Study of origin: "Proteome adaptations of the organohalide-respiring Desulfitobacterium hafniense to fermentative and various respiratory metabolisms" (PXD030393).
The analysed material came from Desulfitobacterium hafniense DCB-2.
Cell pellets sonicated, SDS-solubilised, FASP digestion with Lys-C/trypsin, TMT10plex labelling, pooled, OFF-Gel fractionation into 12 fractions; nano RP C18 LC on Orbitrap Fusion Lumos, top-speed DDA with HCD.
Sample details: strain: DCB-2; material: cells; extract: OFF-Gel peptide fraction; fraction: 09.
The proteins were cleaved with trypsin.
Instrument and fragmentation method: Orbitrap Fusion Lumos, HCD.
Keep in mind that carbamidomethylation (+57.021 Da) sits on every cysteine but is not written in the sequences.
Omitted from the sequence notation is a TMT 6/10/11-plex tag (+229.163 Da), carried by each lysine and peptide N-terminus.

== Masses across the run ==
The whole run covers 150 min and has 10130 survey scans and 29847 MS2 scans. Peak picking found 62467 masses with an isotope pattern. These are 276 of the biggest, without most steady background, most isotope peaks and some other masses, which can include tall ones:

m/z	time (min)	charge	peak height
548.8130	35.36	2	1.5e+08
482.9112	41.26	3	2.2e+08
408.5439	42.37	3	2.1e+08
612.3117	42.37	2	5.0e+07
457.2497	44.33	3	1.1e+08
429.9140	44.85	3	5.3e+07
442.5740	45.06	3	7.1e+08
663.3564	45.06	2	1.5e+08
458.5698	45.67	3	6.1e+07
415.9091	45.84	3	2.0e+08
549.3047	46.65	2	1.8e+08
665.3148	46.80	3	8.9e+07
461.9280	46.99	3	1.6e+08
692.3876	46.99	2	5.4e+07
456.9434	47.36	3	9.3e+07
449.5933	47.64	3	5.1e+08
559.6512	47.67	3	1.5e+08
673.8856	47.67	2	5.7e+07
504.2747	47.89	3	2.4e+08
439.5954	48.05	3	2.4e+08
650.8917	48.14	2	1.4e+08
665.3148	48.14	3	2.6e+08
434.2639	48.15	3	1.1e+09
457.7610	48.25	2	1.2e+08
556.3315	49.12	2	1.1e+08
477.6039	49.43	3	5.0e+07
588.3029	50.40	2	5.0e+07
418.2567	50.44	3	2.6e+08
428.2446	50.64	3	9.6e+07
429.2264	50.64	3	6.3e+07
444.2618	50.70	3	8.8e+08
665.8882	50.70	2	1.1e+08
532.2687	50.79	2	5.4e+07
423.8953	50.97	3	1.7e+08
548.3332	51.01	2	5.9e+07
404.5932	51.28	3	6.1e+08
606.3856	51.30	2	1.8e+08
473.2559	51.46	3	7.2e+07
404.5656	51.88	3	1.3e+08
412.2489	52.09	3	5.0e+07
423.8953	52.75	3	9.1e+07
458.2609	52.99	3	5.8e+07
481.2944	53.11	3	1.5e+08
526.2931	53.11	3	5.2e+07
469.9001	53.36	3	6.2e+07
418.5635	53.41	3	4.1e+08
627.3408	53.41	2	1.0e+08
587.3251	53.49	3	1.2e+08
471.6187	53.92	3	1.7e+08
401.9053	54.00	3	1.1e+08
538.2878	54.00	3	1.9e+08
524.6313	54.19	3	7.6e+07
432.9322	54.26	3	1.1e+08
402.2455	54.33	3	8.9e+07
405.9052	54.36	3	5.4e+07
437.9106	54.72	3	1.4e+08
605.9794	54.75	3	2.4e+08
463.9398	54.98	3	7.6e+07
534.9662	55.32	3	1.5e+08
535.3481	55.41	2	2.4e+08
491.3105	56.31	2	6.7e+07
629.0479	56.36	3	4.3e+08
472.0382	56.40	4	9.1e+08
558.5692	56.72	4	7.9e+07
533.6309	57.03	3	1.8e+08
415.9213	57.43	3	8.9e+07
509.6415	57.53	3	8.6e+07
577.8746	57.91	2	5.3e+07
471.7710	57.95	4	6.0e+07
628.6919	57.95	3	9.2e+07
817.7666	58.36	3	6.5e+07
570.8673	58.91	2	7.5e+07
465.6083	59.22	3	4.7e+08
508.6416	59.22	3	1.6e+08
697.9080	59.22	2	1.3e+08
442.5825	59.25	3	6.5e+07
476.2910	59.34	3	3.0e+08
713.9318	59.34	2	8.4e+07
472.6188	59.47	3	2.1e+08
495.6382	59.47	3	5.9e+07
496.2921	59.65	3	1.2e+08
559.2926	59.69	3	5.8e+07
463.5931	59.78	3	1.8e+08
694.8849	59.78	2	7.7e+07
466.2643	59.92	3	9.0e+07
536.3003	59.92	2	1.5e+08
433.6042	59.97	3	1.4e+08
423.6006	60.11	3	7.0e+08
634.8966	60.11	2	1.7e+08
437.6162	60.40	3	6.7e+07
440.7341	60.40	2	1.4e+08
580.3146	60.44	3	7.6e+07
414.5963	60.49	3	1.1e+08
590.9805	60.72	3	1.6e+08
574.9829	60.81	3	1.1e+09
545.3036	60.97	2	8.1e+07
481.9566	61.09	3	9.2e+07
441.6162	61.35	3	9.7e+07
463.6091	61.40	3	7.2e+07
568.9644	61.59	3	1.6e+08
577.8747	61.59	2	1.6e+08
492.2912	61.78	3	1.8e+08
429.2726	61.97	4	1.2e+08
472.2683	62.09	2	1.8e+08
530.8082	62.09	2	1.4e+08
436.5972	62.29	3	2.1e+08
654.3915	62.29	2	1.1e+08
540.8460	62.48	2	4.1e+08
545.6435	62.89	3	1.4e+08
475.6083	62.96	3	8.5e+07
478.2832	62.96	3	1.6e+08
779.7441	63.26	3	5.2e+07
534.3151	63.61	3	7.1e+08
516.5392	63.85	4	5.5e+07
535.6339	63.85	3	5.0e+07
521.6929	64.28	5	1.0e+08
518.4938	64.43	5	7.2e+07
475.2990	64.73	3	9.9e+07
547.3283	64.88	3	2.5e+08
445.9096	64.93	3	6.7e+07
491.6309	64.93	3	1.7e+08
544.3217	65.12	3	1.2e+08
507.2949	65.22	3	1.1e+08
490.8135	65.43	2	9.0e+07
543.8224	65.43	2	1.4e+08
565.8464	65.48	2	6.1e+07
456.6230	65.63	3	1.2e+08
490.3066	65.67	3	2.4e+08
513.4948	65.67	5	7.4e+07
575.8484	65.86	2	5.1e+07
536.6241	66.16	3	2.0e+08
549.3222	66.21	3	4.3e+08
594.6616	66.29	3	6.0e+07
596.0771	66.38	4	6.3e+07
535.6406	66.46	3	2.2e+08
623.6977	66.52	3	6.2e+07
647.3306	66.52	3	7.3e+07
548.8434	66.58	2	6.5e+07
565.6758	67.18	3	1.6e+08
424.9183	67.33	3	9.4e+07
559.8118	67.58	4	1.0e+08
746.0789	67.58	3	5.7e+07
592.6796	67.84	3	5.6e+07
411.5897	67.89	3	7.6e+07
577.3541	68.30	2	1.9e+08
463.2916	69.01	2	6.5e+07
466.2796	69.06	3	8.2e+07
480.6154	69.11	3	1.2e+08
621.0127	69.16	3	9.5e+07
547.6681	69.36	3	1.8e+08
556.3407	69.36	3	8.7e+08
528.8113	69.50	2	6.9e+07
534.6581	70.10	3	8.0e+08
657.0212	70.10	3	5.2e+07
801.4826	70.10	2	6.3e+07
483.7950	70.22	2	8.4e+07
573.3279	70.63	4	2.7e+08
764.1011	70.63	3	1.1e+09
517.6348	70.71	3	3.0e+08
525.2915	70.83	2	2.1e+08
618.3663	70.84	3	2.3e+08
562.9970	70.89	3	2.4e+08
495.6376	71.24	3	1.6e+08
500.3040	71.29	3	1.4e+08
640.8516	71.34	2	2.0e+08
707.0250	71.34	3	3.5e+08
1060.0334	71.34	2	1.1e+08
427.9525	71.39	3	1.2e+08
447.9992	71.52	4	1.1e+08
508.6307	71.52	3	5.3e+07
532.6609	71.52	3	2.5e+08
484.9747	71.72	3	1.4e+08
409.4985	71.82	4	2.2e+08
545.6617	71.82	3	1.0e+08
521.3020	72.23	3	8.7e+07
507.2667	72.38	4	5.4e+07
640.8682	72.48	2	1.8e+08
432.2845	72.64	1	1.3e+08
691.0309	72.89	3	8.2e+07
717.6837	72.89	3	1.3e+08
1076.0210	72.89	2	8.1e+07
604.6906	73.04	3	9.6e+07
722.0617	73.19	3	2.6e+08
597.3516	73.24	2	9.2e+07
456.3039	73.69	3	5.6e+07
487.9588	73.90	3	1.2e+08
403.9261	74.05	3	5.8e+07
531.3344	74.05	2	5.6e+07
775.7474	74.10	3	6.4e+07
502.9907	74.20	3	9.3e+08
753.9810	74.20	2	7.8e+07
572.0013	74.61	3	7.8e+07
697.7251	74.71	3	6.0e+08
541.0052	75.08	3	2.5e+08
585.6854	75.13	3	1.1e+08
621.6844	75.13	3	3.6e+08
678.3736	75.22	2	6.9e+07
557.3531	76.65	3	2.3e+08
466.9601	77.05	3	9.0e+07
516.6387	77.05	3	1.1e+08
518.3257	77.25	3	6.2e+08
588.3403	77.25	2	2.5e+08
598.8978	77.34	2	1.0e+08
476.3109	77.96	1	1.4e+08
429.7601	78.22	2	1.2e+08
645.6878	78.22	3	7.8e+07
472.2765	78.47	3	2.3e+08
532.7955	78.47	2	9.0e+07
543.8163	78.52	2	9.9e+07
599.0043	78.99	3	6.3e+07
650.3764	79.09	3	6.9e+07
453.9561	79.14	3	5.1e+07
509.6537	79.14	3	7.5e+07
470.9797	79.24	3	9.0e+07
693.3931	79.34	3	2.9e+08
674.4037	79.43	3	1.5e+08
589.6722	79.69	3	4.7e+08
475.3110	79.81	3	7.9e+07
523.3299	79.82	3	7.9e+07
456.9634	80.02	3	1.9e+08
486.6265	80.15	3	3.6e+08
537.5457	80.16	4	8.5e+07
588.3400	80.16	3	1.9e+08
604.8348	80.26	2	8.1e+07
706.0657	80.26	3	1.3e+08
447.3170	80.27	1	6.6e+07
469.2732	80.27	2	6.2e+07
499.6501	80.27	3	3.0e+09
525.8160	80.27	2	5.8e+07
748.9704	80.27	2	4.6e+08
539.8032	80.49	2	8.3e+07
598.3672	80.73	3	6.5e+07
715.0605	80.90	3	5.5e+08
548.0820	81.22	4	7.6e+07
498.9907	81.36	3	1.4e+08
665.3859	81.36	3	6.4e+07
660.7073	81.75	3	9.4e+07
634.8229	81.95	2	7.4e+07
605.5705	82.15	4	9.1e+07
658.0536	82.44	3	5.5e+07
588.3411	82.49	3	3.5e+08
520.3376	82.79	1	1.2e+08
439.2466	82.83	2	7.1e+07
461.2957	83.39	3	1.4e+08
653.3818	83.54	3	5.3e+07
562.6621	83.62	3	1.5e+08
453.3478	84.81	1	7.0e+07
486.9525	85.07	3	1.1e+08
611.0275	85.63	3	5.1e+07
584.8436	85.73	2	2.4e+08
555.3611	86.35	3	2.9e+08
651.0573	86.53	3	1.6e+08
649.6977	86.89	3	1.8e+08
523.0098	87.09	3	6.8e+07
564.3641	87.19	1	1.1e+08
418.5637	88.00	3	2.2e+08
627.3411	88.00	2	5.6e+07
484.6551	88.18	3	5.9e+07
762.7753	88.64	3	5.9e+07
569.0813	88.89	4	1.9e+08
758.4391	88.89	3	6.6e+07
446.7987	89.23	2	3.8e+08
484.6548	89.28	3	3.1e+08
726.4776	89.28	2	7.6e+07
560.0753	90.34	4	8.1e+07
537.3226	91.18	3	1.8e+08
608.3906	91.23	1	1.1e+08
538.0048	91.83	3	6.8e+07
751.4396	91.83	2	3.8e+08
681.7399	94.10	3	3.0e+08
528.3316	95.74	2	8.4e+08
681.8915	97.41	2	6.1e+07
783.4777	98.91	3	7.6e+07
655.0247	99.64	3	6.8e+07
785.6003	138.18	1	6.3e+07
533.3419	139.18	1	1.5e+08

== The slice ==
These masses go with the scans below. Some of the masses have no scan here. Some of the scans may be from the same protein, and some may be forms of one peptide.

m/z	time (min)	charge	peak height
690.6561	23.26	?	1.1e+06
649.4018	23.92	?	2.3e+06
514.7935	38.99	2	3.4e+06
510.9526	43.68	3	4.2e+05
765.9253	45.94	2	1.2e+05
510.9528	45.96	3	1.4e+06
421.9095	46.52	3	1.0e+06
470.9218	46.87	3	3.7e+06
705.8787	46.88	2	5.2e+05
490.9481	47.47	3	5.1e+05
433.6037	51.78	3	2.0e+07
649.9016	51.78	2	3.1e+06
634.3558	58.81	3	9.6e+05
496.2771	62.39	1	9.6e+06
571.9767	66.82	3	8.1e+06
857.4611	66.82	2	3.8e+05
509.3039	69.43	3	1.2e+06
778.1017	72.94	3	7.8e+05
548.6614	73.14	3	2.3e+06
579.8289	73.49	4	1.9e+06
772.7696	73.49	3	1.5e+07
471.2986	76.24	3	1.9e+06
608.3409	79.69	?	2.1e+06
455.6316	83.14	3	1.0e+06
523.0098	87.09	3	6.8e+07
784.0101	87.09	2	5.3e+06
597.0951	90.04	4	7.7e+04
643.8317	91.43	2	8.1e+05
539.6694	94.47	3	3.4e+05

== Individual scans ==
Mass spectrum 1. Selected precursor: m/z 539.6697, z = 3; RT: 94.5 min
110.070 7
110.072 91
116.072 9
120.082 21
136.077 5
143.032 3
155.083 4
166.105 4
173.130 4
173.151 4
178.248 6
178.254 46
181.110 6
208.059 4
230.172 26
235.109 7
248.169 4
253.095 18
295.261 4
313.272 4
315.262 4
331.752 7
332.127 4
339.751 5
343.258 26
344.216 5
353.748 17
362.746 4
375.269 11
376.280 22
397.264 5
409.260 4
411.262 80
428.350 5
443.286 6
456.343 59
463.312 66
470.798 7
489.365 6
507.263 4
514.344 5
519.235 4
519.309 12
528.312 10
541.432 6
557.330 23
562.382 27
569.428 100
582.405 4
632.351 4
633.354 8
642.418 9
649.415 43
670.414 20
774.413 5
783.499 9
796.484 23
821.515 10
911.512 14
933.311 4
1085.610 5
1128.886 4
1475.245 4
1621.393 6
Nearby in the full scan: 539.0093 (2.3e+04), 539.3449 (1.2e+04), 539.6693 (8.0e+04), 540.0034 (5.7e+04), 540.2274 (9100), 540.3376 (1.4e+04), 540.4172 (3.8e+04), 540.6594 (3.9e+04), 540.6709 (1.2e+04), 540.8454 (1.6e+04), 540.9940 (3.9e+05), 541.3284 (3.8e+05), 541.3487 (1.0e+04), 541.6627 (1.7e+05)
Fragment assignments:
imm. H	110.072
imm. F	120.082
cleaved tag	230.172
internal-FS	235.109
internal-HD	253.095
a1	315.262
b1	343.258
b4(2+)	353.748
y1	376.280
b5(2+)	411.262
a2	428.350
b2	456.343
y2	463.312
b7-H2O(2+)	519.309
b7(2+)	528.312
a3	541.432
y3	562.382
b3	569.428
y4	649.415
y5	796.484
b5	821.515
y6	911.512
Assignment: LLLHDFSVSK (high, 99%)
From: Stage 0 sporulation protein A homolog (Dhaf_4304, B8FUN9)

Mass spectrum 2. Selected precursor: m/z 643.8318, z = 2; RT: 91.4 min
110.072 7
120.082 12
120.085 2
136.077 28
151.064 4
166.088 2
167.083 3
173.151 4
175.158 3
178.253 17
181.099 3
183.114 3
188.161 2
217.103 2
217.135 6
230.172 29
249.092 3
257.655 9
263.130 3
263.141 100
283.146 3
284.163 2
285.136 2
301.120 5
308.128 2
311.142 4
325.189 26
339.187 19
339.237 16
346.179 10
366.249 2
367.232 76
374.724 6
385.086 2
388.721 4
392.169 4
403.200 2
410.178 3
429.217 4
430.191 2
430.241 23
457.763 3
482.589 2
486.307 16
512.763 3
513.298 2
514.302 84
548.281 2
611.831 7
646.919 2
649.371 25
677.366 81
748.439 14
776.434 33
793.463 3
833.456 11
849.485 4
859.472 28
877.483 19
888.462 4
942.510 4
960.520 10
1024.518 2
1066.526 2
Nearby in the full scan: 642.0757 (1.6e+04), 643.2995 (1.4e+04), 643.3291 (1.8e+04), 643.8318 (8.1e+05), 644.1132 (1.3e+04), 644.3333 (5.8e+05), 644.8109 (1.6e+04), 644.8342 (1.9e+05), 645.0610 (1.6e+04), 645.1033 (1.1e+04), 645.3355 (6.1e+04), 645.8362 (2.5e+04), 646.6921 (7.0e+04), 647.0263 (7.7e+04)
Fragment assignments:
imm. H	110.072
imm. F	120.082
imm. Y	136.077
y1	166.088
cleaved tag	230.172
internal-TM[+15.9949]	249.092
y2	263.141
internal-FY-CO	283.146
internal-FY	311.142
a1	339.237
y3-CH4SO	346.179
b1	367.232
b4(2+)	388.721
y3-H2O	392.169
y3	410.178
b5-H2O(2+)	430.241
a2	486.307
b6(2+)	512.763
b2	514.302
p-CH4SO(2+)	611.831
a3	649.371
b3	677.366
a4	748.439
b4	776.434
a5	849.485
b5-H2O	859.472
b5	877.483
b6-CH4SO	960.520
b6	1024.518
Assignment: HFYVTM[+15.9949]PF (high, 99%)
From: Pyruvate phosphate dikinase PEP/pyruvate-binding (Dhaf_1622, B8FPE4)

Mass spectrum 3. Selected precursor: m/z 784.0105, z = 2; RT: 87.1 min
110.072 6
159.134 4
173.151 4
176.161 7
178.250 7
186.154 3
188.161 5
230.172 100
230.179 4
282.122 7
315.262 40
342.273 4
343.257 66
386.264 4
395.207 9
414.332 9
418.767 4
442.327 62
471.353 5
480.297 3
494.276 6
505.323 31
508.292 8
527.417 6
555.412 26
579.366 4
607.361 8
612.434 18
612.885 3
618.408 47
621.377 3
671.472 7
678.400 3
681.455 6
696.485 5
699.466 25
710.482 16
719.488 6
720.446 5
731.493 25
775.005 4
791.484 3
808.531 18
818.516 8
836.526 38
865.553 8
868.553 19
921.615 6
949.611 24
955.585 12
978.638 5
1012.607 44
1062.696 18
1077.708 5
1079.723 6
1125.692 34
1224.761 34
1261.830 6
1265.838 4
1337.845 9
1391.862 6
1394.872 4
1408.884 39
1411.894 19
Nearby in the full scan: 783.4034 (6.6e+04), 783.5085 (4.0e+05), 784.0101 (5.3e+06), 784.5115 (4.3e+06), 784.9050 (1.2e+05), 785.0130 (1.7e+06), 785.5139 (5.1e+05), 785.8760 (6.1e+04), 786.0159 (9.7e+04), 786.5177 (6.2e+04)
Fragment assignments:
imm. H	110.072
cleaved tag	230.172
internal-GSH	282.122
a1	315.262
b1	343.257
internal-IGSH	395.207
a2	414.332
b6(2+)	418.767
b2	442.327
internal-LK	471.353
y2	505.323
a3	527.417
b3	555.412
b4	612.434
y9(2+)	612.885
y3	618.408
a5	671.472
b5-H2O	681.455
b5	699.466
b9(2+)	710.482
y4	731.493
p-H2O(2+)	775.005
a6	808.531
b6-H2O	818.516
b6	836.526
y5	868.553
a7	921.615
b7	949.611
y6	955.585
y7	1012.607
b8	1062.696
y8	1125.692
y9	1224.761
Assignment: IVIGSHILKE (high, 99%)
From: Acyl-CoA dehydrogenase domain protein (Dhaf_2863, B8FXG7)

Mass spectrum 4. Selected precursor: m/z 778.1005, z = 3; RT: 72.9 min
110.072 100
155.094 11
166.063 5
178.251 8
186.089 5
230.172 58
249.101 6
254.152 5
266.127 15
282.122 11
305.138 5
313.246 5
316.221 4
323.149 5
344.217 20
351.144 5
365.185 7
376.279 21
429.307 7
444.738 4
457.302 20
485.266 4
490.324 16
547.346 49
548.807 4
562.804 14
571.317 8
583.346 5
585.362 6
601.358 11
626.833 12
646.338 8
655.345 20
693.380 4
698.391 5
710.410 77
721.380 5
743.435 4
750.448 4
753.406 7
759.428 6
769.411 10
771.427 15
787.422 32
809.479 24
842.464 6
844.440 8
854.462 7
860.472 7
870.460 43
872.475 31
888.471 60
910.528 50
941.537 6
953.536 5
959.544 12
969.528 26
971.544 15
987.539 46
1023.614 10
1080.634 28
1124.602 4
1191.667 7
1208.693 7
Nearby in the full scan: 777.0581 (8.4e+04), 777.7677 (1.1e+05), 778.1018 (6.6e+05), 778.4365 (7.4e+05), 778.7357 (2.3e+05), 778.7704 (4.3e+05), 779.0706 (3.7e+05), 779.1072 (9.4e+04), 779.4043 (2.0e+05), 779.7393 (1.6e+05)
Fragment assignments: none made
Assignment: unidentified

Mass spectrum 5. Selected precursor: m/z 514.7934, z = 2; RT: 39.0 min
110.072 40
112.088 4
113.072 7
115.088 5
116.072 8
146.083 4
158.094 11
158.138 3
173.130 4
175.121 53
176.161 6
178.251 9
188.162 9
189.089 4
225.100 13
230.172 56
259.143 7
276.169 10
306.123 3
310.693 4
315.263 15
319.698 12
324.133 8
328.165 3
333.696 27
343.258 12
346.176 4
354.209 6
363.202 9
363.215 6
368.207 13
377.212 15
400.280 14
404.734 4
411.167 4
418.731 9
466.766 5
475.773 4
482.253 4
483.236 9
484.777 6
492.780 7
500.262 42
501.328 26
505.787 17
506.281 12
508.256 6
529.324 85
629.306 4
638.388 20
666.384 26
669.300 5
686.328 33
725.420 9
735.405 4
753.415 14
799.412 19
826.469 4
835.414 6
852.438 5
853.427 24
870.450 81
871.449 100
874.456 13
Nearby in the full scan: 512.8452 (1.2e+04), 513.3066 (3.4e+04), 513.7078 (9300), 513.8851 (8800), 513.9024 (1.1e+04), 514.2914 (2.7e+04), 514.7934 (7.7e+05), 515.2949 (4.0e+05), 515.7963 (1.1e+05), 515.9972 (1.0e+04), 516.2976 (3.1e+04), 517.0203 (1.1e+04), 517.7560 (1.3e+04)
Fragment assignments:
imm. H	110.072
imm. R-NH3	112.088
y1-NH3	158.094
y1	175.121
internal-ST	189.089
internal-HS	225.100
cleaved tag	230.172
y2-NH3	259.143
y2	276.169
internal-GEH-H2O	306.123
a1	315.263
internal-GEH	324.133
b4(2+)	333.696
b1	343.258
y3-NH3	346.176
y3	363.202
b5-H2O(2+)	368.207
b5(2+)	377.212
b2	400.280
internal-GEHS	411.167
b6-H2O(2+)	418.731
y4-H2O	482.253
y4-NH3	483.236
y4	500.262
a3	501.328
p-H2O(2+)	505.787
p-NH3(2+)	506.281
b3	529.324
y5	629.306
a4	638.388
b4	666.384
y6-NH3	669.300
y6	686.328
a5	725.420
b5-H2O	735.405
b5	753.415
Assignment: LGEHSTR (high, 99%)
From: Methyl-accepting chemotaxis sensory transducer (Dhaf_0686, B8FVW4)

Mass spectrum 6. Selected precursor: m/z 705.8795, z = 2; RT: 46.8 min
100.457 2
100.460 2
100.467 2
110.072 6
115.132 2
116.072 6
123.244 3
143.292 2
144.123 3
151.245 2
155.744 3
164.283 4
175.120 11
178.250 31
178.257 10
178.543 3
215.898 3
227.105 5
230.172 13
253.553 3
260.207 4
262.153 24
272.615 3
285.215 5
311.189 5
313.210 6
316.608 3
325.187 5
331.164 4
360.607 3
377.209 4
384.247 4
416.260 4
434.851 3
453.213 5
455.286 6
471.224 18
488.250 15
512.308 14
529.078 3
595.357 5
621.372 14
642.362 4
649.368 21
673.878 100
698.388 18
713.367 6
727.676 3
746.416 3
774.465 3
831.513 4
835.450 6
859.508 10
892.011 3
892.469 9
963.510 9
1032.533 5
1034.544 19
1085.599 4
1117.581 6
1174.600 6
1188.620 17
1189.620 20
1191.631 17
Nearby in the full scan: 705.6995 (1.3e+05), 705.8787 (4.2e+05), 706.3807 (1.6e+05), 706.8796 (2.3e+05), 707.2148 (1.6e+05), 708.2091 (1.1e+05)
Fragment assignments:
imm. H	110.072
y1	175.120
cleaved tag	230.172
y2	262.153
b1	377.209
b2-CH4SO	384.247
b3-CH4SO	455.286
y4-NH3	471.224
y4	488.250
b4-CH4SO	512.308
b5-CH4SO	649.368
p-CH4SO(2+)	673.878
y6	698.388
b5	713.367
b6-CH4SO	746.416
y7	835.450
b7-CH4SO	859.508
y8	892.469
y9	963.510
y10	1034.544
b9-CH4SO	1085.599
Assignment: M[+15.9949]AAGHPLPESR (high, 99%)
From: Glucose-6-phosphate isomerase (pgi, B8G1G1)

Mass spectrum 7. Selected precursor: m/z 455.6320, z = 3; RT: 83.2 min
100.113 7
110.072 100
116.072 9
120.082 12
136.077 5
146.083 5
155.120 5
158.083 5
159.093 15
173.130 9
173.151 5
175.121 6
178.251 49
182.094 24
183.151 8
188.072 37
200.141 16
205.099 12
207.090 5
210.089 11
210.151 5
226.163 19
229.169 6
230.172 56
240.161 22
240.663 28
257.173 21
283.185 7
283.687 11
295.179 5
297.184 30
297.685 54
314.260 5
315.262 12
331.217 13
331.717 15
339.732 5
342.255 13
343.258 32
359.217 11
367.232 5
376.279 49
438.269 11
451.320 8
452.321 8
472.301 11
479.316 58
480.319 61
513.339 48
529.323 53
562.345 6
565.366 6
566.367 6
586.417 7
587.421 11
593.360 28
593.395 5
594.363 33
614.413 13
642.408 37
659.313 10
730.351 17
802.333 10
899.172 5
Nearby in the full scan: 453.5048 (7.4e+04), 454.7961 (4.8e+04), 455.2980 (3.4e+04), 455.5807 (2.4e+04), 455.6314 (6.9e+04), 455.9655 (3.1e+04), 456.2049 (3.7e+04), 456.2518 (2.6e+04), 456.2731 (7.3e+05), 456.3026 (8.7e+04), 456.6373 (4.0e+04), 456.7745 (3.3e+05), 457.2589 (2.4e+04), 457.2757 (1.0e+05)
Fragment assignments:
imm. H	110.072
cleaved tag	230.172
y2(2+)	257.173
b1	359.217
y1	376.279
b2	472.301
y2	513.339
b3	529.323
a4	614.413
b4	642.408
Assignment: ELGLPIHK (fairly high, 95%)
From: uroporphyrinogen-III C-methyltransferase (Dhaf_0701, B8FVX9)

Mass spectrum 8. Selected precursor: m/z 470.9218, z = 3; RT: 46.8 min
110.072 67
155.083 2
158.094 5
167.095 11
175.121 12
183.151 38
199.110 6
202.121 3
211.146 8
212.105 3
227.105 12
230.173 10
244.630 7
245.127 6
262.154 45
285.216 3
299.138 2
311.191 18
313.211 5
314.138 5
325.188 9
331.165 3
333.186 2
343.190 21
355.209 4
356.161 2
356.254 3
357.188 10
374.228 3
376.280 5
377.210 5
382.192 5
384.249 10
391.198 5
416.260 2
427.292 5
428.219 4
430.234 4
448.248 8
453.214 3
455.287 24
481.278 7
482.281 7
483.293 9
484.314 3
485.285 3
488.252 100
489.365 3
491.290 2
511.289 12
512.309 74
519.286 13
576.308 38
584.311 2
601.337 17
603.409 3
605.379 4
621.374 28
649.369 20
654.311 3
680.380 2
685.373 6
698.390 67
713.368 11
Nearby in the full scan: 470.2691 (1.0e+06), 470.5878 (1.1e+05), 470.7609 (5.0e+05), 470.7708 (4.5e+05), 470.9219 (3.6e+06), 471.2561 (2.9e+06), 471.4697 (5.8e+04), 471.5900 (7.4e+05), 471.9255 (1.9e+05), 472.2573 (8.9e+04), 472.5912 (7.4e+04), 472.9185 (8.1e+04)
Same neutral mass as scan 6, in a different charge state and at about the same time. Recurring here: scan 6's b1, b5, y1, y2, y4 and y6.
Fragment assignments:
imm. H	110.072
y1-NH3	158.094
y1	175.121
internal-PL-CO	183.151
internal-PE-CO	199.110
internal-PL	211.146
internal-PE	227.105
cleaved tag	230.173
y4(2+)	244.630
y2-NH3	245.127
y2	262.154
internal-PES	314.138
b5(2+)	357.188
b1	377.210
b2-CH4SO	384.249
y3	391.198
b2-H2O	430.234
b2	448.248
b3-CH4SO	455.287
y4	488.252
a3	491.290
b4-CH4SO	512.309
b3	519.286
b4	576.308
y5-NH3	584.311
y5	601.337
b5-CH4SO	649.369
y6-H2O	680.380
a5	685.373
y6	698.390
b5	713.368
Assignment: M[+15.9949]AAGHPLPESR (high, 99%)
From: Glucose-6-phosphate isomerase (pgi, B8G1G1)

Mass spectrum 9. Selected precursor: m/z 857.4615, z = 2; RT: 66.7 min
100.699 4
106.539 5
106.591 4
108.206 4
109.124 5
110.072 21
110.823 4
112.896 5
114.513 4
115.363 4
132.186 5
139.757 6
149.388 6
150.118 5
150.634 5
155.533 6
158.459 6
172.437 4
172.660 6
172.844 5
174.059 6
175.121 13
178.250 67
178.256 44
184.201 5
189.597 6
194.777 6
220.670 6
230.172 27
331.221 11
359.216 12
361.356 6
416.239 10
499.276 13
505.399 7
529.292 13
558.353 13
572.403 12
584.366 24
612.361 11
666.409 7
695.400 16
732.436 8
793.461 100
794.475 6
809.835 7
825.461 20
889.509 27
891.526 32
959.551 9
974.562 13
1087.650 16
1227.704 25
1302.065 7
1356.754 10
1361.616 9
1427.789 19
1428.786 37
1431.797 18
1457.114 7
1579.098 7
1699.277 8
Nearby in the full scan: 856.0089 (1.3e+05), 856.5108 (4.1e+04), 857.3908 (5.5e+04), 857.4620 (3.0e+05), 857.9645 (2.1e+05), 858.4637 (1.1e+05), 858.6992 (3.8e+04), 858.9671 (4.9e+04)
Fragment assignments:
imm. H	110.072
y1	175.121
cleaved tag	230.172
a1	331.221
b1	359.216
b2	416.239
b3-CH4SO	499.276
b4-CH4SO	612.361
y5	666.409
y6	794.475
p-CH4SO(2+)	825.461
y7	891.526
y8-CH4SO	974.562
y9-CH4SO	1087.650
Assignment: EGM[+15.9949]IM[+15.9949]PQHLIQR (fairly high, 90%)
From: Acetolactate synthase (Dhaf_3617, B8FQU7)

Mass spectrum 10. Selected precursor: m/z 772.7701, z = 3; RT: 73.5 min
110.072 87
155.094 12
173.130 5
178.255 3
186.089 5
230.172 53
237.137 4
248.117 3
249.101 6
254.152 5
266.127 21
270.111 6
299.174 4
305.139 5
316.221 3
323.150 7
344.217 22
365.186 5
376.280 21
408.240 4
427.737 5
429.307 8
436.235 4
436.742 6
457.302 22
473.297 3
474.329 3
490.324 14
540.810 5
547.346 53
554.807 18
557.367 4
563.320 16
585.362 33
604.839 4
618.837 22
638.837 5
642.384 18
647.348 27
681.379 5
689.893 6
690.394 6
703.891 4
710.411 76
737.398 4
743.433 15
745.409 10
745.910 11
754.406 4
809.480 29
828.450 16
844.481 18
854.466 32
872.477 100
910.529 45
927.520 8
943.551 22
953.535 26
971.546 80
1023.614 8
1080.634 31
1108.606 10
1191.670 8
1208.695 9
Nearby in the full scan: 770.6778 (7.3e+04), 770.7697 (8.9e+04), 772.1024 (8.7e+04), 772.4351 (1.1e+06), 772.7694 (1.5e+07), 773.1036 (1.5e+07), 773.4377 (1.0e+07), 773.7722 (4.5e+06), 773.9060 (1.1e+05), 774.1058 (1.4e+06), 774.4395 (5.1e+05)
Fragment assignments:
imm. H	110.072
internal-QG	186.089
cleaved tag	230.172
internal-VH	237.137
internal-HQ	266.127
internal-LQG	299.174
a1	316.221
internal-HQG	323.150
b1	344.217
y1	376.280
a2	429.307
internal-HQGI	436.235
b2	457.302
y2-NH3	473.297
y2	490.324
y3	547.346
b8(2+)	554.807
a3	557.367
b3	585.362
b9(2+)	618.837
b10-NH3(2+)	638.837
b4	642.384
b10(2+)	647.348
b11(2+)	703.891
y4	710.411
b12-H2O(2+)	745.409
b12-H2O(2+) isotope	745.910
y5	809.480
a6	844.481
b6-H2O	854.466
b6	872.477
y6	910.529
a7	943.551
b7-H2O	953.535
b7	971.546
y7	1023.614
y8	1080.634
b8	1108.606
y9-NH3	1191.670
y9	1208.695
Assignment: NLQGETVHQGITVYGNK (high, 99%)
From: Glucose-6-phosphate isomerase (pgi, B8G1G1)

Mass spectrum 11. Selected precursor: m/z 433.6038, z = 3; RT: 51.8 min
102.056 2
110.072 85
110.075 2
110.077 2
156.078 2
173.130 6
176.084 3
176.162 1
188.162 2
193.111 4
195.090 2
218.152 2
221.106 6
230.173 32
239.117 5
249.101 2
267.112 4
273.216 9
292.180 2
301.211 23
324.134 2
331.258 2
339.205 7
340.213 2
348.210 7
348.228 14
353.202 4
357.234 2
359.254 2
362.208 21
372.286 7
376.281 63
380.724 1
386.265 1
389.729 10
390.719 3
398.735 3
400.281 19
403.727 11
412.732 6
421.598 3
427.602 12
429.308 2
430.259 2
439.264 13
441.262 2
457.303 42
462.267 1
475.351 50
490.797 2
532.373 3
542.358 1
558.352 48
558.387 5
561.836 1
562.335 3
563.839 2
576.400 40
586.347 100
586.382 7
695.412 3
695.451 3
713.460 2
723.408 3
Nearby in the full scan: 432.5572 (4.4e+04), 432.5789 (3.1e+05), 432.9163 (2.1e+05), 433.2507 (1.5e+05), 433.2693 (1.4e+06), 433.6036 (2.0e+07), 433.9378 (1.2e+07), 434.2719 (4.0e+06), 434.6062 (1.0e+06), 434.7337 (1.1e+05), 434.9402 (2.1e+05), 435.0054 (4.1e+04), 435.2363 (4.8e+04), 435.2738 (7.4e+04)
Fragment assignments:
imm. E	102.056
imm. H	110.072
internal-HT-H2O	221.106
cleaved tag	230.173
internal-HT	239.117
internal-EH-H2O	249.101
internal-EH	267.112
a1	273.216
b1	301.211
internal-GEH	324.134
y4-H2O(2+)	348.228
b5-H2O(2+)	353.202
y4(2+)	357.234
y1-NH3	359.254
b5(2+)	362.208
a2	372.286
y1	376.281
b2	400.281
b6-H2O(2+)	403.727
b6(2+)	412.732
p-H2O(3+)	427.602
a3	429.308
y6-H2O(2+)	441.262
b3	457.303
b7(2+)	462.267
y2	475.351
y7-H2O(2+)	490.797
a4	558.352
y3-H2O	558.387
y3	576.400
b4	586.347
a5	695.412
y4-H2O	695.451
y4	713.460
b5	723.408
Assignment: AVGEHTVK (high, 99%)
From: YbbR family protein (Dhaf_0833, B8FX10)

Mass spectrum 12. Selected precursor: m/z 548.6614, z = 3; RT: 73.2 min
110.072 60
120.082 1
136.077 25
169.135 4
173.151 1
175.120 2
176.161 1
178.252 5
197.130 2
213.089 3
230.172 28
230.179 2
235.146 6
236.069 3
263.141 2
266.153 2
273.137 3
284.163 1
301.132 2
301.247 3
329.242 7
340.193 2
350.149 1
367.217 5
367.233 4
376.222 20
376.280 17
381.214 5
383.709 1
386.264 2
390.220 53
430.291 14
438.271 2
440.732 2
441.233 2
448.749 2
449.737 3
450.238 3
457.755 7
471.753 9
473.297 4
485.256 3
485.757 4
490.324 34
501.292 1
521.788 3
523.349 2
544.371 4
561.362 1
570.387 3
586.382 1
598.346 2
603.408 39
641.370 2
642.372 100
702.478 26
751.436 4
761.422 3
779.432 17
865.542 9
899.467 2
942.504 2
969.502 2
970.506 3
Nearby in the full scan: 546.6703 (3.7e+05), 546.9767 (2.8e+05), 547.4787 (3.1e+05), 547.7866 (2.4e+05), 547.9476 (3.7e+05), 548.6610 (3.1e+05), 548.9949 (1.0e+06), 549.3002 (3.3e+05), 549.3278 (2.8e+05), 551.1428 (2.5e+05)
Fragment assignments:
imm. H	110.072
imm. Y	136.077
internal-PD	213.089
cleaved tag	230.172
internal-YV-CO	235.146
internal-YV	263.141
internal-HY-CO	273.137
internal-HY	301.132
a1	301.247
b1	329.242
internal-PDH	350.149
y1	376.280
b5-H2O(2+)	381.214
b5(2+)	390.220
b2	430.291
b6(2+)	471.753
y2-NH3	473.297
y2	490.324
y3-NH3	586.382
y3	603.408
b4	642.372
y4	702.478
a5	751.436
b5-H2O	761.422
b5	779.432
y5	865.542
b6	942.504
Assignment: VTPDHYVINK (high, 99%)
From: Pyruvate phosphate dikinase PEP/pyruvate-binding (Dhaf_1622, B8FPE4)

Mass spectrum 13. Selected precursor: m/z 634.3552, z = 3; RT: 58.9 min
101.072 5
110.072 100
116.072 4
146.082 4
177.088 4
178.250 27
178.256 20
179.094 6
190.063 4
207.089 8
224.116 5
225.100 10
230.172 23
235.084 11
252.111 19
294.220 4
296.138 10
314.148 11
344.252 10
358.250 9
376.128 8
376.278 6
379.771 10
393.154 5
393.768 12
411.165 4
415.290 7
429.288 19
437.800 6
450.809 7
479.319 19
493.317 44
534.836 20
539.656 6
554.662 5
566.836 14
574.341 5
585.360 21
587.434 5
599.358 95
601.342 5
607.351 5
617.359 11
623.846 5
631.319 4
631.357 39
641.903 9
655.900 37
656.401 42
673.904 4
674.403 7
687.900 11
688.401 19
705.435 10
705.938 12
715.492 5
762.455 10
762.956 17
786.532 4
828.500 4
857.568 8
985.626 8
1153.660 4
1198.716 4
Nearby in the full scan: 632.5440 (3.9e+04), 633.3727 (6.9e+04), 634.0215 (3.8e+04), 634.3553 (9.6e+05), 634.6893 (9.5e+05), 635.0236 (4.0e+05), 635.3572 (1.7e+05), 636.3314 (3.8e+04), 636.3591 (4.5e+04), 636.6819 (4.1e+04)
Fragment assignments:
imm. Q	101.072
imm. H	110.072
y2	177.088
cleaved tag	230.172
b1(2+)	294.220
y3-H2O	296.138
y3	314.148
b2(2+)	358.250
b3(2+)	393.768
y4-NH3	411.165
b4(2+)	429.288
b5(2+)	493.317
b6(2+)	566.836
b1	587.434
b7(2+)	631.357
b8(2+)	687.900
b8(2+) isotope	688.401
b2	715.492
b3	786.532
b4	857.568
b5	985.626
Assignment: KQAAQM[+15.9949]ELVNHSA (high, 99%)
From: Methyl-accepting chemotaxis sensory transducer (Dhaf_0686, B8FVW4)

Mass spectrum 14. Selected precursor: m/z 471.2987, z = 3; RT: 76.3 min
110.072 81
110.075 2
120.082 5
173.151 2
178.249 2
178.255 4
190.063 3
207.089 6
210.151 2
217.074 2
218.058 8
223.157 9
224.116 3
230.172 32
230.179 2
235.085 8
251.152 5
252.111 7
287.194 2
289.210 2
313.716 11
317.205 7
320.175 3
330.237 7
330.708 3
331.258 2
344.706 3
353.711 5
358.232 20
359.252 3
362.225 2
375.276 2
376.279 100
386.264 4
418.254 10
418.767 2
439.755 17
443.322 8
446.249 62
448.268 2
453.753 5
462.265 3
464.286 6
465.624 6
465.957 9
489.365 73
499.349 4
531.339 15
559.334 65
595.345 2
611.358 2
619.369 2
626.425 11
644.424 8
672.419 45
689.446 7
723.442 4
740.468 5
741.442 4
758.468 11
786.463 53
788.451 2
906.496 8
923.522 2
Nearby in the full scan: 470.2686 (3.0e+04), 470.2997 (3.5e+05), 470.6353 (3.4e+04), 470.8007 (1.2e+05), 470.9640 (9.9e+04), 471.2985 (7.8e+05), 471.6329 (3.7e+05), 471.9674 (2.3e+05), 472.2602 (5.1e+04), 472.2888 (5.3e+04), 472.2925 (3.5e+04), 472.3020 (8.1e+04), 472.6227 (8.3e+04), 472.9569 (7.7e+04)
Fragment assignments:
imm. H	110.072
internal-HI-CO	223.157
internal-NH-CO	224.116
cleaved tag	230.172
internal-HI	251.152
internal-NH	252.111
a1	289.210
y3(2+)	313.716
b1	317.205
y1-NH3	359.252
y4-NH3(2+)	362.225
y1	376.279
a2	418.254
y5-NH3(2+)	418.767
b2	446.249
b6-NH3(2+)	453.753
b6(2+)	462.265
p-NH3(3+)	465.624
p-NH3(3+) isotope	465.957
y2	489.365
a3	531.339
b3	559.334
y3	626.425
a4	644.424
b4	672.419
y4-NH3	723.442
y4	740.468
a5	758.468
b5	786.463
b6-NH3	906.496
b6	923.522
Assignment: SELLNHIK (high, 99%)
From: Pyruvate phosphate dikinase PEP/pyruvate-binding (Dhaf_1622, B8FPE4)

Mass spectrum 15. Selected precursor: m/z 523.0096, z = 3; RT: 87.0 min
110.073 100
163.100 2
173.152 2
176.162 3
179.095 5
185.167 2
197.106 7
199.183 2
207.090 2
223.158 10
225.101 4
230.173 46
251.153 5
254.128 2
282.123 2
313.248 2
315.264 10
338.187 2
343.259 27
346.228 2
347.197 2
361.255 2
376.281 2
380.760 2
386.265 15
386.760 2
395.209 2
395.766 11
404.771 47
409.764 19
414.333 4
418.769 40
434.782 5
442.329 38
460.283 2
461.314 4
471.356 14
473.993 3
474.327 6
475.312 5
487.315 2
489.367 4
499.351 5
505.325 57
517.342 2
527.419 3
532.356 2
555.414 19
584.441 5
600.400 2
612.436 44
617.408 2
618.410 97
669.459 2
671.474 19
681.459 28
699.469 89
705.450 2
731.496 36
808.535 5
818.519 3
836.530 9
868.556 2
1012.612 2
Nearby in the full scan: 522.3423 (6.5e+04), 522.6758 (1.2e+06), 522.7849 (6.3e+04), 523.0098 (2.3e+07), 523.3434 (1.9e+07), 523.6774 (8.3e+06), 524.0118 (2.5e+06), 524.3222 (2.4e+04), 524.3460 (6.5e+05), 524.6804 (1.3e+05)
The same neutral mass as scan 3, at another charge and at about the same time. Shared peaks include that scan's b5, b6, b6(2+), y2, y3, y4, y5 and y7.
Fragment assignments:
imm. H	110.073
internal-SH-CO	197.106
internal-SH-H2O	207.090
internal-HI-CO	223.158
internal-SH	225.101
cleaved tag	230.173
internal-HI	251.153
internal-GSH	282.123
a1	315.264
internal-SHI	338.187
b1	343.259
internal-IGSH	395.209
b6-H2O(2+)	409.764
a2	414.333
b6(2+)	418.769
y5(2+)	434.782
b2	442.329
internal-LK	471.356
b7(2+)	475.312
y2-H2O	487.315
y2	505.325
a3	527.419
b3	555.414
a4	584.441
y3-H2O	600.400
b4	612.436
y3	618.410
a5	671.474
b5-H2O	681.459
b5	699.469
y4	731.496
a6	808.535
b6-H2O	818.519
b6	836.530
y5	868.556
y7	1012.612
Assignment: IVIGSHILKE (high, 99%)
From: Acyl-CoA dehydrogenase domain protein (Dhaf_2863, B8FXG7)

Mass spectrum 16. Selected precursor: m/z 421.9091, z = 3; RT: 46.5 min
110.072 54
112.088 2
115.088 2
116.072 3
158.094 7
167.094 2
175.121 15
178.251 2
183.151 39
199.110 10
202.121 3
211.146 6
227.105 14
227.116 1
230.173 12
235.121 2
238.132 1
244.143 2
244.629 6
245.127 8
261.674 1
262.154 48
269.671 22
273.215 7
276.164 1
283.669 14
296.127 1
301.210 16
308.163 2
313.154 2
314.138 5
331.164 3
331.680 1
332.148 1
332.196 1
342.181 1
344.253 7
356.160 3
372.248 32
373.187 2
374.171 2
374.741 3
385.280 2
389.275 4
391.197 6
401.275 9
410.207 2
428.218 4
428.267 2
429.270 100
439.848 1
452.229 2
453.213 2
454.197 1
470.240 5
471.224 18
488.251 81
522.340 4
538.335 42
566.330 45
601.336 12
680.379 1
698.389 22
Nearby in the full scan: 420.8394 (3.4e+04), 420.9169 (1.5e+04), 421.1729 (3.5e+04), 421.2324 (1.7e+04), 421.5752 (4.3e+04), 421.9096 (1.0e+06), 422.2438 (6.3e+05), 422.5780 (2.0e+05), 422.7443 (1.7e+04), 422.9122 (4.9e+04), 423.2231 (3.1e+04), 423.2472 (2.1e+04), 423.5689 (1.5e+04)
Compared with scan 8, this peptide measures about 147.04 Da lighter. Shared peaks include that scan's y1, y2, y3, y4, y4(2+), y5 and y6. Shifted by that mass, divided by the ion's charge: that scan's b2 to 301.210 (b1 here), b3 to 372.248 (b2 here), b4 to 429.270 (b3 here), b5 to 566.330 (b4 here), b5(2+) to 283.669 (b4(2+) here).
Fragment assignments:
imm. H	110.072
imm. R-NH3	112.088
y1-NH3	158.094
y1	175.121
internal-PL-CO	183.151
internal-PE-CO	199.110
internal-PL	211.146
internal-PE	227.105
cleaved tag	230.173
internal-HP	235.121
y2-H2O	244.143
y4(2+)	244.629
y2-NH3	245.127
y2	262.154
a1	273.215
b4(2+)	283.669
internal-PES-H2O	296.127
b1	301.210
internal-PES	314.138
b5(2+)	332.196
a2	344.253
b2	372.248
y3-H2O	373.187
y3-NH3	374.171
y3	391.197
a3	401.275
b3	429.270
y4-H2O	470.240
y4-NH3	471.224
y4	488.251
a4	538.335
b4	566.330
y5	601.336
y6-H2O	680.379
y6	698.389
Assignment: AAGHPLPESR (high, 99%)
From: Glucose-6-phosphate isomerase (pgi, B8G1G1)

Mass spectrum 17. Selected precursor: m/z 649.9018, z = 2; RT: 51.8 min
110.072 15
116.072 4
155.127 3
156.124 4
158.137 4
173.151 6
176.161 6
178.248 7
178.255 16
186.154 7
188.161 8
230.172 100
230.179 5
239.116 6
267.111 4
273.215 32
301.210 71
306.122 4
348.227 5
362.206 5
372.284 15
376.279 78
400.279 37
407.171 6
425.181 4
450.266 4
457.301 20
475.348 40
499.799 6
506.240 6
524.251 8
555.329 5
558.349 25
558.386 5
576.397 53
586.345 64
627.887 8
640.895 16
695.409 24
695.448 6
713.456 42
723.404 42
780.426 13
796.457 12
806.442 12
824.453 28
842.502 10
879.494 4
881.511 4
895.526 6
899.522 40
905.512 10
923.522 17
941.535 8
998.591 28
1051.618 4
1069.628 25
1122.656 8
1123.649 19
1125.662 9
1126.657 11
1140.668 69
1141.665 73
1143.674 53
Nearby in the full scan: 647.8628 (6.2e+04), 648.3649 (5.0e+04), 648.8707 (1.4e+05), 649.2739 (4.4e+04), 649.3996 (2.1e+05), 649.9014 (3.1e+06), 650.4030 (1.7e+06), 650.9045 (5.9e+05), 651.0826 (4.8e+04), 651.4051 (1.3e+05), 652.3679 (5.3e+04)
The same neutral mass as scan 11, at another charge and at about the same time. The peaks in common include scan 11's b3, b4, b5, b5(2+), y1, y2, y3 and y4.
Fragment assignments:
imm. H	110.072
cleaved tag	230.172
internal-HT	239.116
internal-EH	267.111
a1	273.215
b1	301.210
y4-H2O(2+)	348.227
b5(2+)	362.206
a2	372.284
y1	376.279
b2	400.279
internal-GEHT	425.181
y6(2+)	450.266
b3	457.301
y2	475.348
y7(2+)	499.799
a4	558.349
y3-H2O	558.386
y3	576.397
b4	586.345
p-H2O(2+)	640.895
a5	695.409
y4-H2O	695.448
y4	713.456
b5	723.404
a6	796.457
b6-H2O	806.442
b6	824.453
y5	842.502
y6-H2O	881.511
a7	895.526
y6	899.522
b7-H2O	905.512
b7	923.522
y7	998.591
Assignment: AVGEHTVK (high, 99%)
From: YbbR family protein (Dhaf_0833, B8FX10)

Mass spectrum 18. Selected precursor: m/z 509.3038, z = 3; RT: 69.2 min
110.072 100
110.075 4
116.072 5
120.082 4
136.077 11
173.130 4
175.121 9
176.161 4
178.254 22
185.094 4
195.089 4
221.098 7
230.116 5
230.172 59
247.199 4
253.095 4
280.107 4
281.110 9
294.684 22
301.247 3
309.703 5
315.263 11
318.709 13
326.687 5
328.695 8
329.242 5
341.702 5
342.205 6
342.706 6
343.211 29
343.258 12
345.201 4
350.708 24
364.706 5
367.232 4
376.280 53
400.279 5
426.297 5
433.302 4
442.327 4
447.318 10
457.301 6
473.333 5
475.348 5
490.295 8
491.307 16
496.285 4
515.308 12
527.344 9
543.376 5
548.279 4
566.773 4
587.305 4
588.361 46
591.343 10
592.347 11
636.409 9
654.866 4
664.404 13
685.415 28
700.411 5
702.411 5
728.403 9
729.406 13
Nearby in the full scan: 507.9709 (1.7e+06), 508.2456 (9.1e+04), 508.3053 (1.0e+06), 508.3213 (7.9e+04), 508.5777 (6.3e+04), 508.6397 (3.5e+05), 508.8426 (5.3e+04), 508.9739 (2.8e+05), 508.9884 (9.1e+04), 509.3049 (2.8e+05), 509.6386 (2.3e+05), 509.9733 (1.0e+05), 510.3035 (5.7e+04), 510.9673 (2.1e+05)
Fragment assignments: none made
Assignment: not identified

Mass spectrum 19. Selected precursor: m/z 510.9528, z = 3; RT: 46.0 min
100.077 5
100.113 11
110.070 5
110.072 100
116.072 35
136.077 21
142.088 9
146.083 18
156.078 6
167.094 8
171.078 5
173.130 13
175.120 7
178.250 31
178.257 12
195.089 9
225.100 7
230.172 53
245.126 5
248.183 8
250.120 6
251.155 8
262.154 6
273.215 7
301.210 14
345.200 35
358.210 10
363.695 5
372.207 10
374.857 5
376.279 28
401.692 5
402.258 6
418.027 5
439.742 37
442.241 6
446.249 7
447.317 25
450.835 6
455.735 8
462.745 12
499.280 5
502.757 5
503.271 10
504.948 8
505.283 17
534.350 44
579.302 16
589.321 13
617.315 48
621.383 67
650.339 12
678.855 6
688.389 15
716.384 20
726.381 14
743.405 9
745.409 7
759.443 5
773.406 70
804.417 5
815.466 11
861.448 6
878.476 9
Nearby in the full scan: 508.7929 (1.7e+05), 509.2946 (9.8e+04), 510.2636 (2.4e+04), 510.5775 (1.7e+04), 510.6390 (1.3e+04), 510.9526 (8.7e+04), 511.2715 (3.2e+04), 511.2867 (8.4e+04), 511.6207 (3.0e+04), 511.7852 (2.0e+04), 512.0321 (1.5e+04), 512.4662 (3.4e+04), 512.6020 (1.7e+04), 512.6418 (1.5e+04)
Fragment assignments:
imm. H	110.072
internal-GH-CO	167.094
internal-GH	195.089
internal-HS	225.100
cleaved tag	230.172
b1	345.200
y1	376.279
b2	446.249
y2	447.317
b7(2+)	455.735
b3	503.271
p-H2O(3+)	504.948
y3	534.350
a4	589.321
b4	617.315
y4	621.383
a5	688.389
b5	716.384
a6	745.409
b6	773.406
y6	815.466
Assignment: N[+0.9840]TGNVGHSSAK (high, 99%)
From: Methyl-accepting chemotaxis sensory transducer (Dhaf_0686, B8FVW4)

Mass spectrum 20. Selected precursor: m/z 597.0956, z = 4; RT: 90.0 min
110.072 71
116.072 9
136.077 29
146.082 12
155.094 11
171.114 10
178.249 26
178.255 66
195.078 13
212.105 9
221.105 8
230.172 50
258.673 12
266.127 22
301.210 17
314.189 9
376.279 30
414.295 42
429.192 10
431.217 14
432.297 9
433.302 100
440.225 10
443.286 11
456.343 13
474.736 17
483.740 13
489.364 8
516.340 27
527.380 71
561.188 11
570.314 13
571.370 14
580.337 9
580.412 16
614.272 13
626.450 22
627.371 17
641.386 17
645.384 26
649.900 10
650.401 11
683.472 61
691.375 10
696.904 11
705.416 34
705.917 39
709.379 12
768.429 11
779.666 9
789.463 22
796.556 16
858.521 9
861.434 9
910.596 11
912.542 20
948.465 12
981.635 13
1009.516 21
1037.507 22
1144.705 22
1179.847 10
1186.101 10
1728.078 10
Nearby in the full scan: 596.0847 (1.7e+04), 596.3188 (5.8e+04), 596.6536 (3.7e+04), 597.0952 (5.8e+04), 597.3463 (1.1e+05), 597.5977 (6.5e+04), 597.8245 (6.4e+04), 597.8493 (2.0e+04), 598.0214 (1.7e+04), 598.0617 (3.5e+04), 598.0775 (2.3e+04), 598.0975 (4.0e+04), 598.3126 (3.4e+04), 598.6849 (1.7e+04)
Fragment assignments:
imm. H	110.072
imm. Y	136.077
internal-GI	171.114
cleaved tag	230.172
internal-HQ	266.127
b1	301.210
y1	376.279
b2	414.295
internal-YHQ	429.192
y2	433.302
y3-CH4SO	516.340
b3	527.380
y3	580.337
b4	626.450
b10(2+)	641.386
y4-CH4SO	645.384
b5	683.472
y4-H2O	691.375
b11-NH3(2+)	696.904
b11(2+)	705.416
b11(2+) isotope	705.917
y4	709.379
b13(2+)	789.463
b6	796.556
b7	910.596
y7-CH4SO	912.542
b8	981.635
b9	1144.705
Assignment: ALLVGINAYHQPAVEM[+15.9949]GK (high, 99%)
From: Glucose-6-phosphate isomerase (pgi, B8G1G1)

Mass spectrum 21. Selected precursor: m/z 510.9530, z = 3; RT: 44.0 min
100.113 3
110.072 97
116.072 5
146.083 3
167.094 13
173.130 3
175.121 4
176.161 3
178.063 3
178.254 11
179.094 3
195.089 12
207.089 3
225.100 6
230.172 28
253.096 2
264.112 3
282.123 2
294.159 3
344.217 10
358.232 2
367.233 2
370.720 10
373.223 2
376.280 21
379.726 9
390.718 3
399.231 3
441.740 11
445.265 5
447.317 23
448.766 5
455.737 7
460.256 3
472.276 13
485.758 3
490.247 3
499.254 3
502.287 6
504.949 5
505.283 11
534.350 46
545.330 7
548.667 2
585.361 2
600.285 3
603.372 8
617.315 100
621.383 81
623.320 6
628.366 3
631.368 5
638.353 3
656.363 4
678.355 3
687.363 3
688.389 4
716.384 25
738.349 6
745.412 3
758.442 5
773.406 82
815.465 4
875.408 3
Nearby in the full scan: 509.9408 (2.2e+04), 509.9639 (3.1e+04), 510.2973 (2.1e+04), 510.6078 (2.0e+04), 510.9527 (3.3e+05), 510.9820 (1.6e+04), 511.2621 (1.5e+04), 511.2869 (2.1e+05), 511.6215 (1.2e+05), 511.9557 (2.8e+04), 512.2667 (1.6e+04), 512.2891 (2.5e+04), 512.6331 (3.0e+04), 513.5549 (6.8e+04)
Same precursor as scan 19, but 2 min earlier. A modification may sit on another residue here, which would move the fragments between the two sites. Recurring here: that scan's b5, b6, b7(2+), y1, y2, y3, y4 and y6.
Fragment assignments:
imm. H	110.072
internal-GH-CO	167.094
internal-GH	195.089
internal-HS-H2O	207.089
internal-HS	225.100
cleaved tag	230.172
internal-GHS-H2O	264.112
internal-GHS	282.123
internal-VGH	294.159
b1	344.217
y5-H2O(2+)	370.720
y1	376.280
y5(2+)	379.726
y6-H2O(2+)	399.231
b2	445.265
y2	447.317
y7-H2O(2+)	448.766
b7(2+)	455.737
b8-H2O(2+)	490.247
b8(2+)	499.254
b3	502.287
p-H2O(3+)	504.949
y3	534.350
b4-NH3	600.285
y4-H2O	603.372
b4	617.315
y4	621.383
a5	688.389
b5	716.384
a6	745.412
y5	758.442
b6	773.406
y6	815.465
Assignment: NTGN[+0.9840]VGHSSAK (high, 99%)
From: Methyl-accepting chemotaxis sensory transducer (Dhaf_0686, B8FVW4)

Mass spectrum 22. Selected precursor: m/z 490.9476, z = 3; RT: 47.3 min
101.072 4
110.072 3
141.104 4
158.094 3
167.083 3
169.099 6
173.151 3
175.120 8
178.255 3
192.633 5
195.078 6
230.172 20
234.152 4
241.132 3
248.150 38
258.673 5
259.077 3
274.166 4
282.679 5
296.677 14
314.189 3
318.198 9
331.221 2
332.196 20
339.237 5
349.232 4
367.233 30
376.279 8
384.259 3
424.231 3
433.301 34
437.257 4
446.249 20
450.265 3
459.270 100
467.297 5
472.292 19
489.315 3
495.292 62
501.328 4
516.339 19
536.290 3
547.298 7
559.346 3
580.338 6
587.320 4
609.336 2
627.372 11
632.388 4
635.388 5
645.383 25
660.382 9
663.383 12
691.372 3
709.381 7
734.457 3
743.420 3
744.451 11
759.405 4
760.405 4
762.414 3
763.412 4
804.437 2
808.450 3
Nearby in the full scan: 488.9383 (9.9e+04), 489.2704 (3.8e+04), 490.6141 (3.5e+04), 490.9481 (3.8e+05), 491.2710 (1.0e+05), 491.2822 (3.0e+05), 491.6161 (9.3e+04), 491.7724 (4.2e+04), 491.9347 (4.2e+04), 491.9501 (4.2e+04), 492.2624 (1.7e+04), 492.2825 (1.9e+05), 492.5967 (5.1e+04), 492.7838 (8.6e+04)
Against scan 20, the neutral mass is about 914.53 Da lighter. Shared peaks include scan 20's y1, y2, y3 and y4. Shifted by that mass, divided by the ion's charge: scan 20's b11(2+) to 248.150 (b2(2+) here), b13(2+) to 332.196 (b4(2+) here).
Fragment assignments:
imm. Q	101.072
imm. H	110.072
internal-PA-CO	141.104
internal-PA	169.099
cleaved tag	230.172
b2(2+)	248.150
b3(2+)	296.677
b4(2+)	332.196
a1	339.237
b1	367.233
y1	376.279
y2	433.301
b6(2+)	446.249
a2	467.297
b2	495.292
y3-CH4SO	516.339
y3	580.338
a4	635.388
y4-CH4SO	645.383
b4	663.383
y4-H2O	691.372
y4	709.381
y5-CH4SO	744.451
y5	808.450
Assignment: HQPAVEM[+15.9949]GK (high, 99%)
From: Glucose-6-phosphate isomerase (pgi, B8G1G1)

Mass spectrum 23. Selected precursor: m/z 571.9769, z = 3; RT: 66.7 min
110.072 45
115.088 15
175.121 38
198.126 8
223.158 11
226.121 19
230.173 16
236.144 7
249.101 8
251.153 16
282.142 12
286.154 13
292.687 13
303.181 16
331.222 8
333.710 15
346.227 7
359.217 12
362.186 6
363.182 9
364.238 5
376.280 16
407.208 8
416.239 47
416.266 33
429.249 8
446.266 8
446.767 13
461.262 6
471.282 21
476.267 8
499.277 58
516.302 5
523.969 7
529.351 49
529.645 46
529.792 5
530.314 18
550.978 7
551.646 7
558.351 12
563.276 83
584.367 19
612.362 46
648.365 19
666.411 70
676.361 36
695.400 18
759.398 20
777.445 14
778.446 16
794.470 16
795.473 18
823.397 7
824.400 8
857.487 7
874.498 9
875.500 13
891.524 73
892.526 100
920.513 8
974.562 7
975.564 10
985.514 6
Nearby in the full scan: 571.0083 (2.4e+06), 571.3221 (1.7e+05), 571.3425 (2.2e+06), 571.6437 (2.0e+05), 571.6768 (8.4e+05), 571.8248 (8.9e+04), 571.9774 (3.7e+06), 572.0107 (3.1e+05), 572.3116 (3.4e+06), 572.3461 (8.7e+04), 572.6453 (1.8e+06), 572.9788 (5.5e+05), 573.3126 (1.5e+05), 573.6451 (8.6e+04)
The same neutral mass as scan 9, in a different charge state and at about the same time. Recurring here: scan 9's b1, b2, y1, y5, y6 and y7.
Fragment assignments:
imm. H	110.072
y1	175.121
internal-PQ-CO	198.126
internal-HL-CO	223.158
internal-PQ	226.121
cleaved tag	230.173
internal-HL	251.153
y2-NH3	286.154
y2	303.181
a1	331.222
y5(2+)	333.710
b1	359.217
internal-PQH	363.182
internal-HLI	364.238
b2	416.239
y3	416.266
y7(2+)	446.266
internal-PQHL	476.267
b3-CH4SO	499.277
y4	529.351
b3	563.276
b4-CH4SO	612.362
a4	648.365
y5	666.411
b4	676.361
b5-CH4SO	759.398
y6-NH3	777.445
y6	794.470
b5	823.397
y7-NH3	874.498
y7	891.524
y8-CH4SO	974.562
Assignment: EGM[+15.9949]IM[+15.9949]PQHLIQR (high, 99%)
From: Acetolactate synthase (Dhaf_3617, B8FQU7)

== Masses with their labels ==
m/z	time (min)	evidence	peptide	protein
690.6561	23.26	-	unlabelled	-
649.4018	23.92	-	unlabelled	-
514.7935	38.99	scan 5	LGEHSTR	Methyl-accepting chemotaxis sensory transducer (B8FVW4)
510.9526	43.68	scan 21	NTGN[+0.9840]VGHSSAK	Methyl-accepting chemotaxis sensory transducer (B8FVW4)
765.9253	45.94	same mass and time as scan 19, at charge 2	N[+0.9840]TGNVGHSSAK	Methyl-accepting chemotaxis sensory transducer (B8FVW4)
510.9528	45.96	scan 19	N[+0.9840]TGNVGHSSAK	Methyl-accepting chemotaxis sensory transducer (B8FVW4)
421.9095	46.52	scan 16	AAGHPLPESR	pgi
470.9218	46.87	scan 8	M[+15.9949]AAGHPLPESR	pgi
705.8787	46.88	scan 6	M[+15.9949]AAGHPLPESR	pgi
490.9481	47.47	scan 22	HQPAVEM[+15.9949]GK	pgi
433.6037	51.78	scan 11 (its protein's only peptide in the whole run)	AVGEHTVK	YbbR family protein (B8FX10) (rests on one peptide)
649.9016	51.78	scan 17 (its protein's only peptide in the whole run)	AVGEHTVK	YbbR family protein (B8FX10) (rests on one peptide)
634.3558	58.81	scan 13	KQAAQM[+15.9949]ELVNHSA	Methyl-accepting chemotaxis sensory transducer (B8FVW4)
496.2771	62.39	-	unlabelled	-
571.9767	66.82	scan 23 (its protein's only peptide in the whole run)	EGM[+15.9949]IM[+15.9949]PQHLIQR	Acetolactate synthase (B8FQU7) (rests on one peptide)
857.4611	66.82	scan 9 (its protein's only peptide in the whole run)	EGM[+15.9949]IM[+15.9949]PQHLIQR	Acetolactate synthase (B8FQU7) (rests on one peptide)
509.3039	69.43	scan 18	unlabelled	-
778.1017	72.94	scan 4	unlabelled	-
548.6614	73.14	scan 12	VTPDHYVINK	Pyruvate phosphate dikinase PEP/pyruvate-binding (B8FPE4)
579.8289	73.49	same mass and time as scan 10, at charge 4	NLQGETVHQGITVYGNK	pgi
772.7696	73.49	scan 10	NLQGETVHQGITVYGNK	pgi
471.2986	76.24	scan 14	SELLNHIK	Pyruvate phosphate dikinase PEP/pyruvate-binding (B8FPE4)
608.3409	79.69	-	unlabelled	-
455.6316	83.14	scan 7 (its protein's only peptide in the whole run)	ELGLPIHK	uroporphyrinogen-III C-methyltransferase (B8FVX9) (rests on one peptide)
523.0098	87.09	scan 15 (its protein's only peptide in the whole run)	IVIGSHILKE	Acyl-CoA dehydrogenase domain protein (B8FXG7) (rests on one peptide)
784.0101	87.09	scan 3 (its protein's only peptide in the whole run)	IVIGSHILKE	Acyl-CoA dehydrogenase domain protein (B8FXG7) (rests on one peptide)
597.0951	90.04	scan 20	ALLVGINAYHQPAVEM[+15.9949]GK	pgi
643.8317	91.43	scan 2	HFYVTM[+15.9949]PF	Pyruvate phosphate dikinase PEP/pyruvate-binding (B8FPE4)
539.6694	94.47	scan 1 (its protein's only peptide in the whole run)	LLLHDFSVSK	Stage 0 sporulation protein A homolog (B8FUN9) (rests on one peptide)

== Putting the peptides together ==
- Scans 2, 12 and 14: 3 peptides of Pyruvate phosphate dikinase PEP/pyruvate-binding (Dhaf_1622, B8FPE4). These scans cover residues 140-147, 220-229 and 682-689 of its 891 residues.
- Scans 5, 13, 19 and 21: 3 peptides of Methyl-accepting chemotaxis sensory transducer (Dhaf_0686, B8FVW4). These scans cover residues 188-198, 234-240 and 394-406 of its 425 residues.
- Scans 6, 8, 10, 16, 20 and 22: 5 peptides of Glucose-6-phosphate isomerase (pgi, B8G1G1). These scans cover residues 329-345, 438-455 and 515-525 of its 533 residues.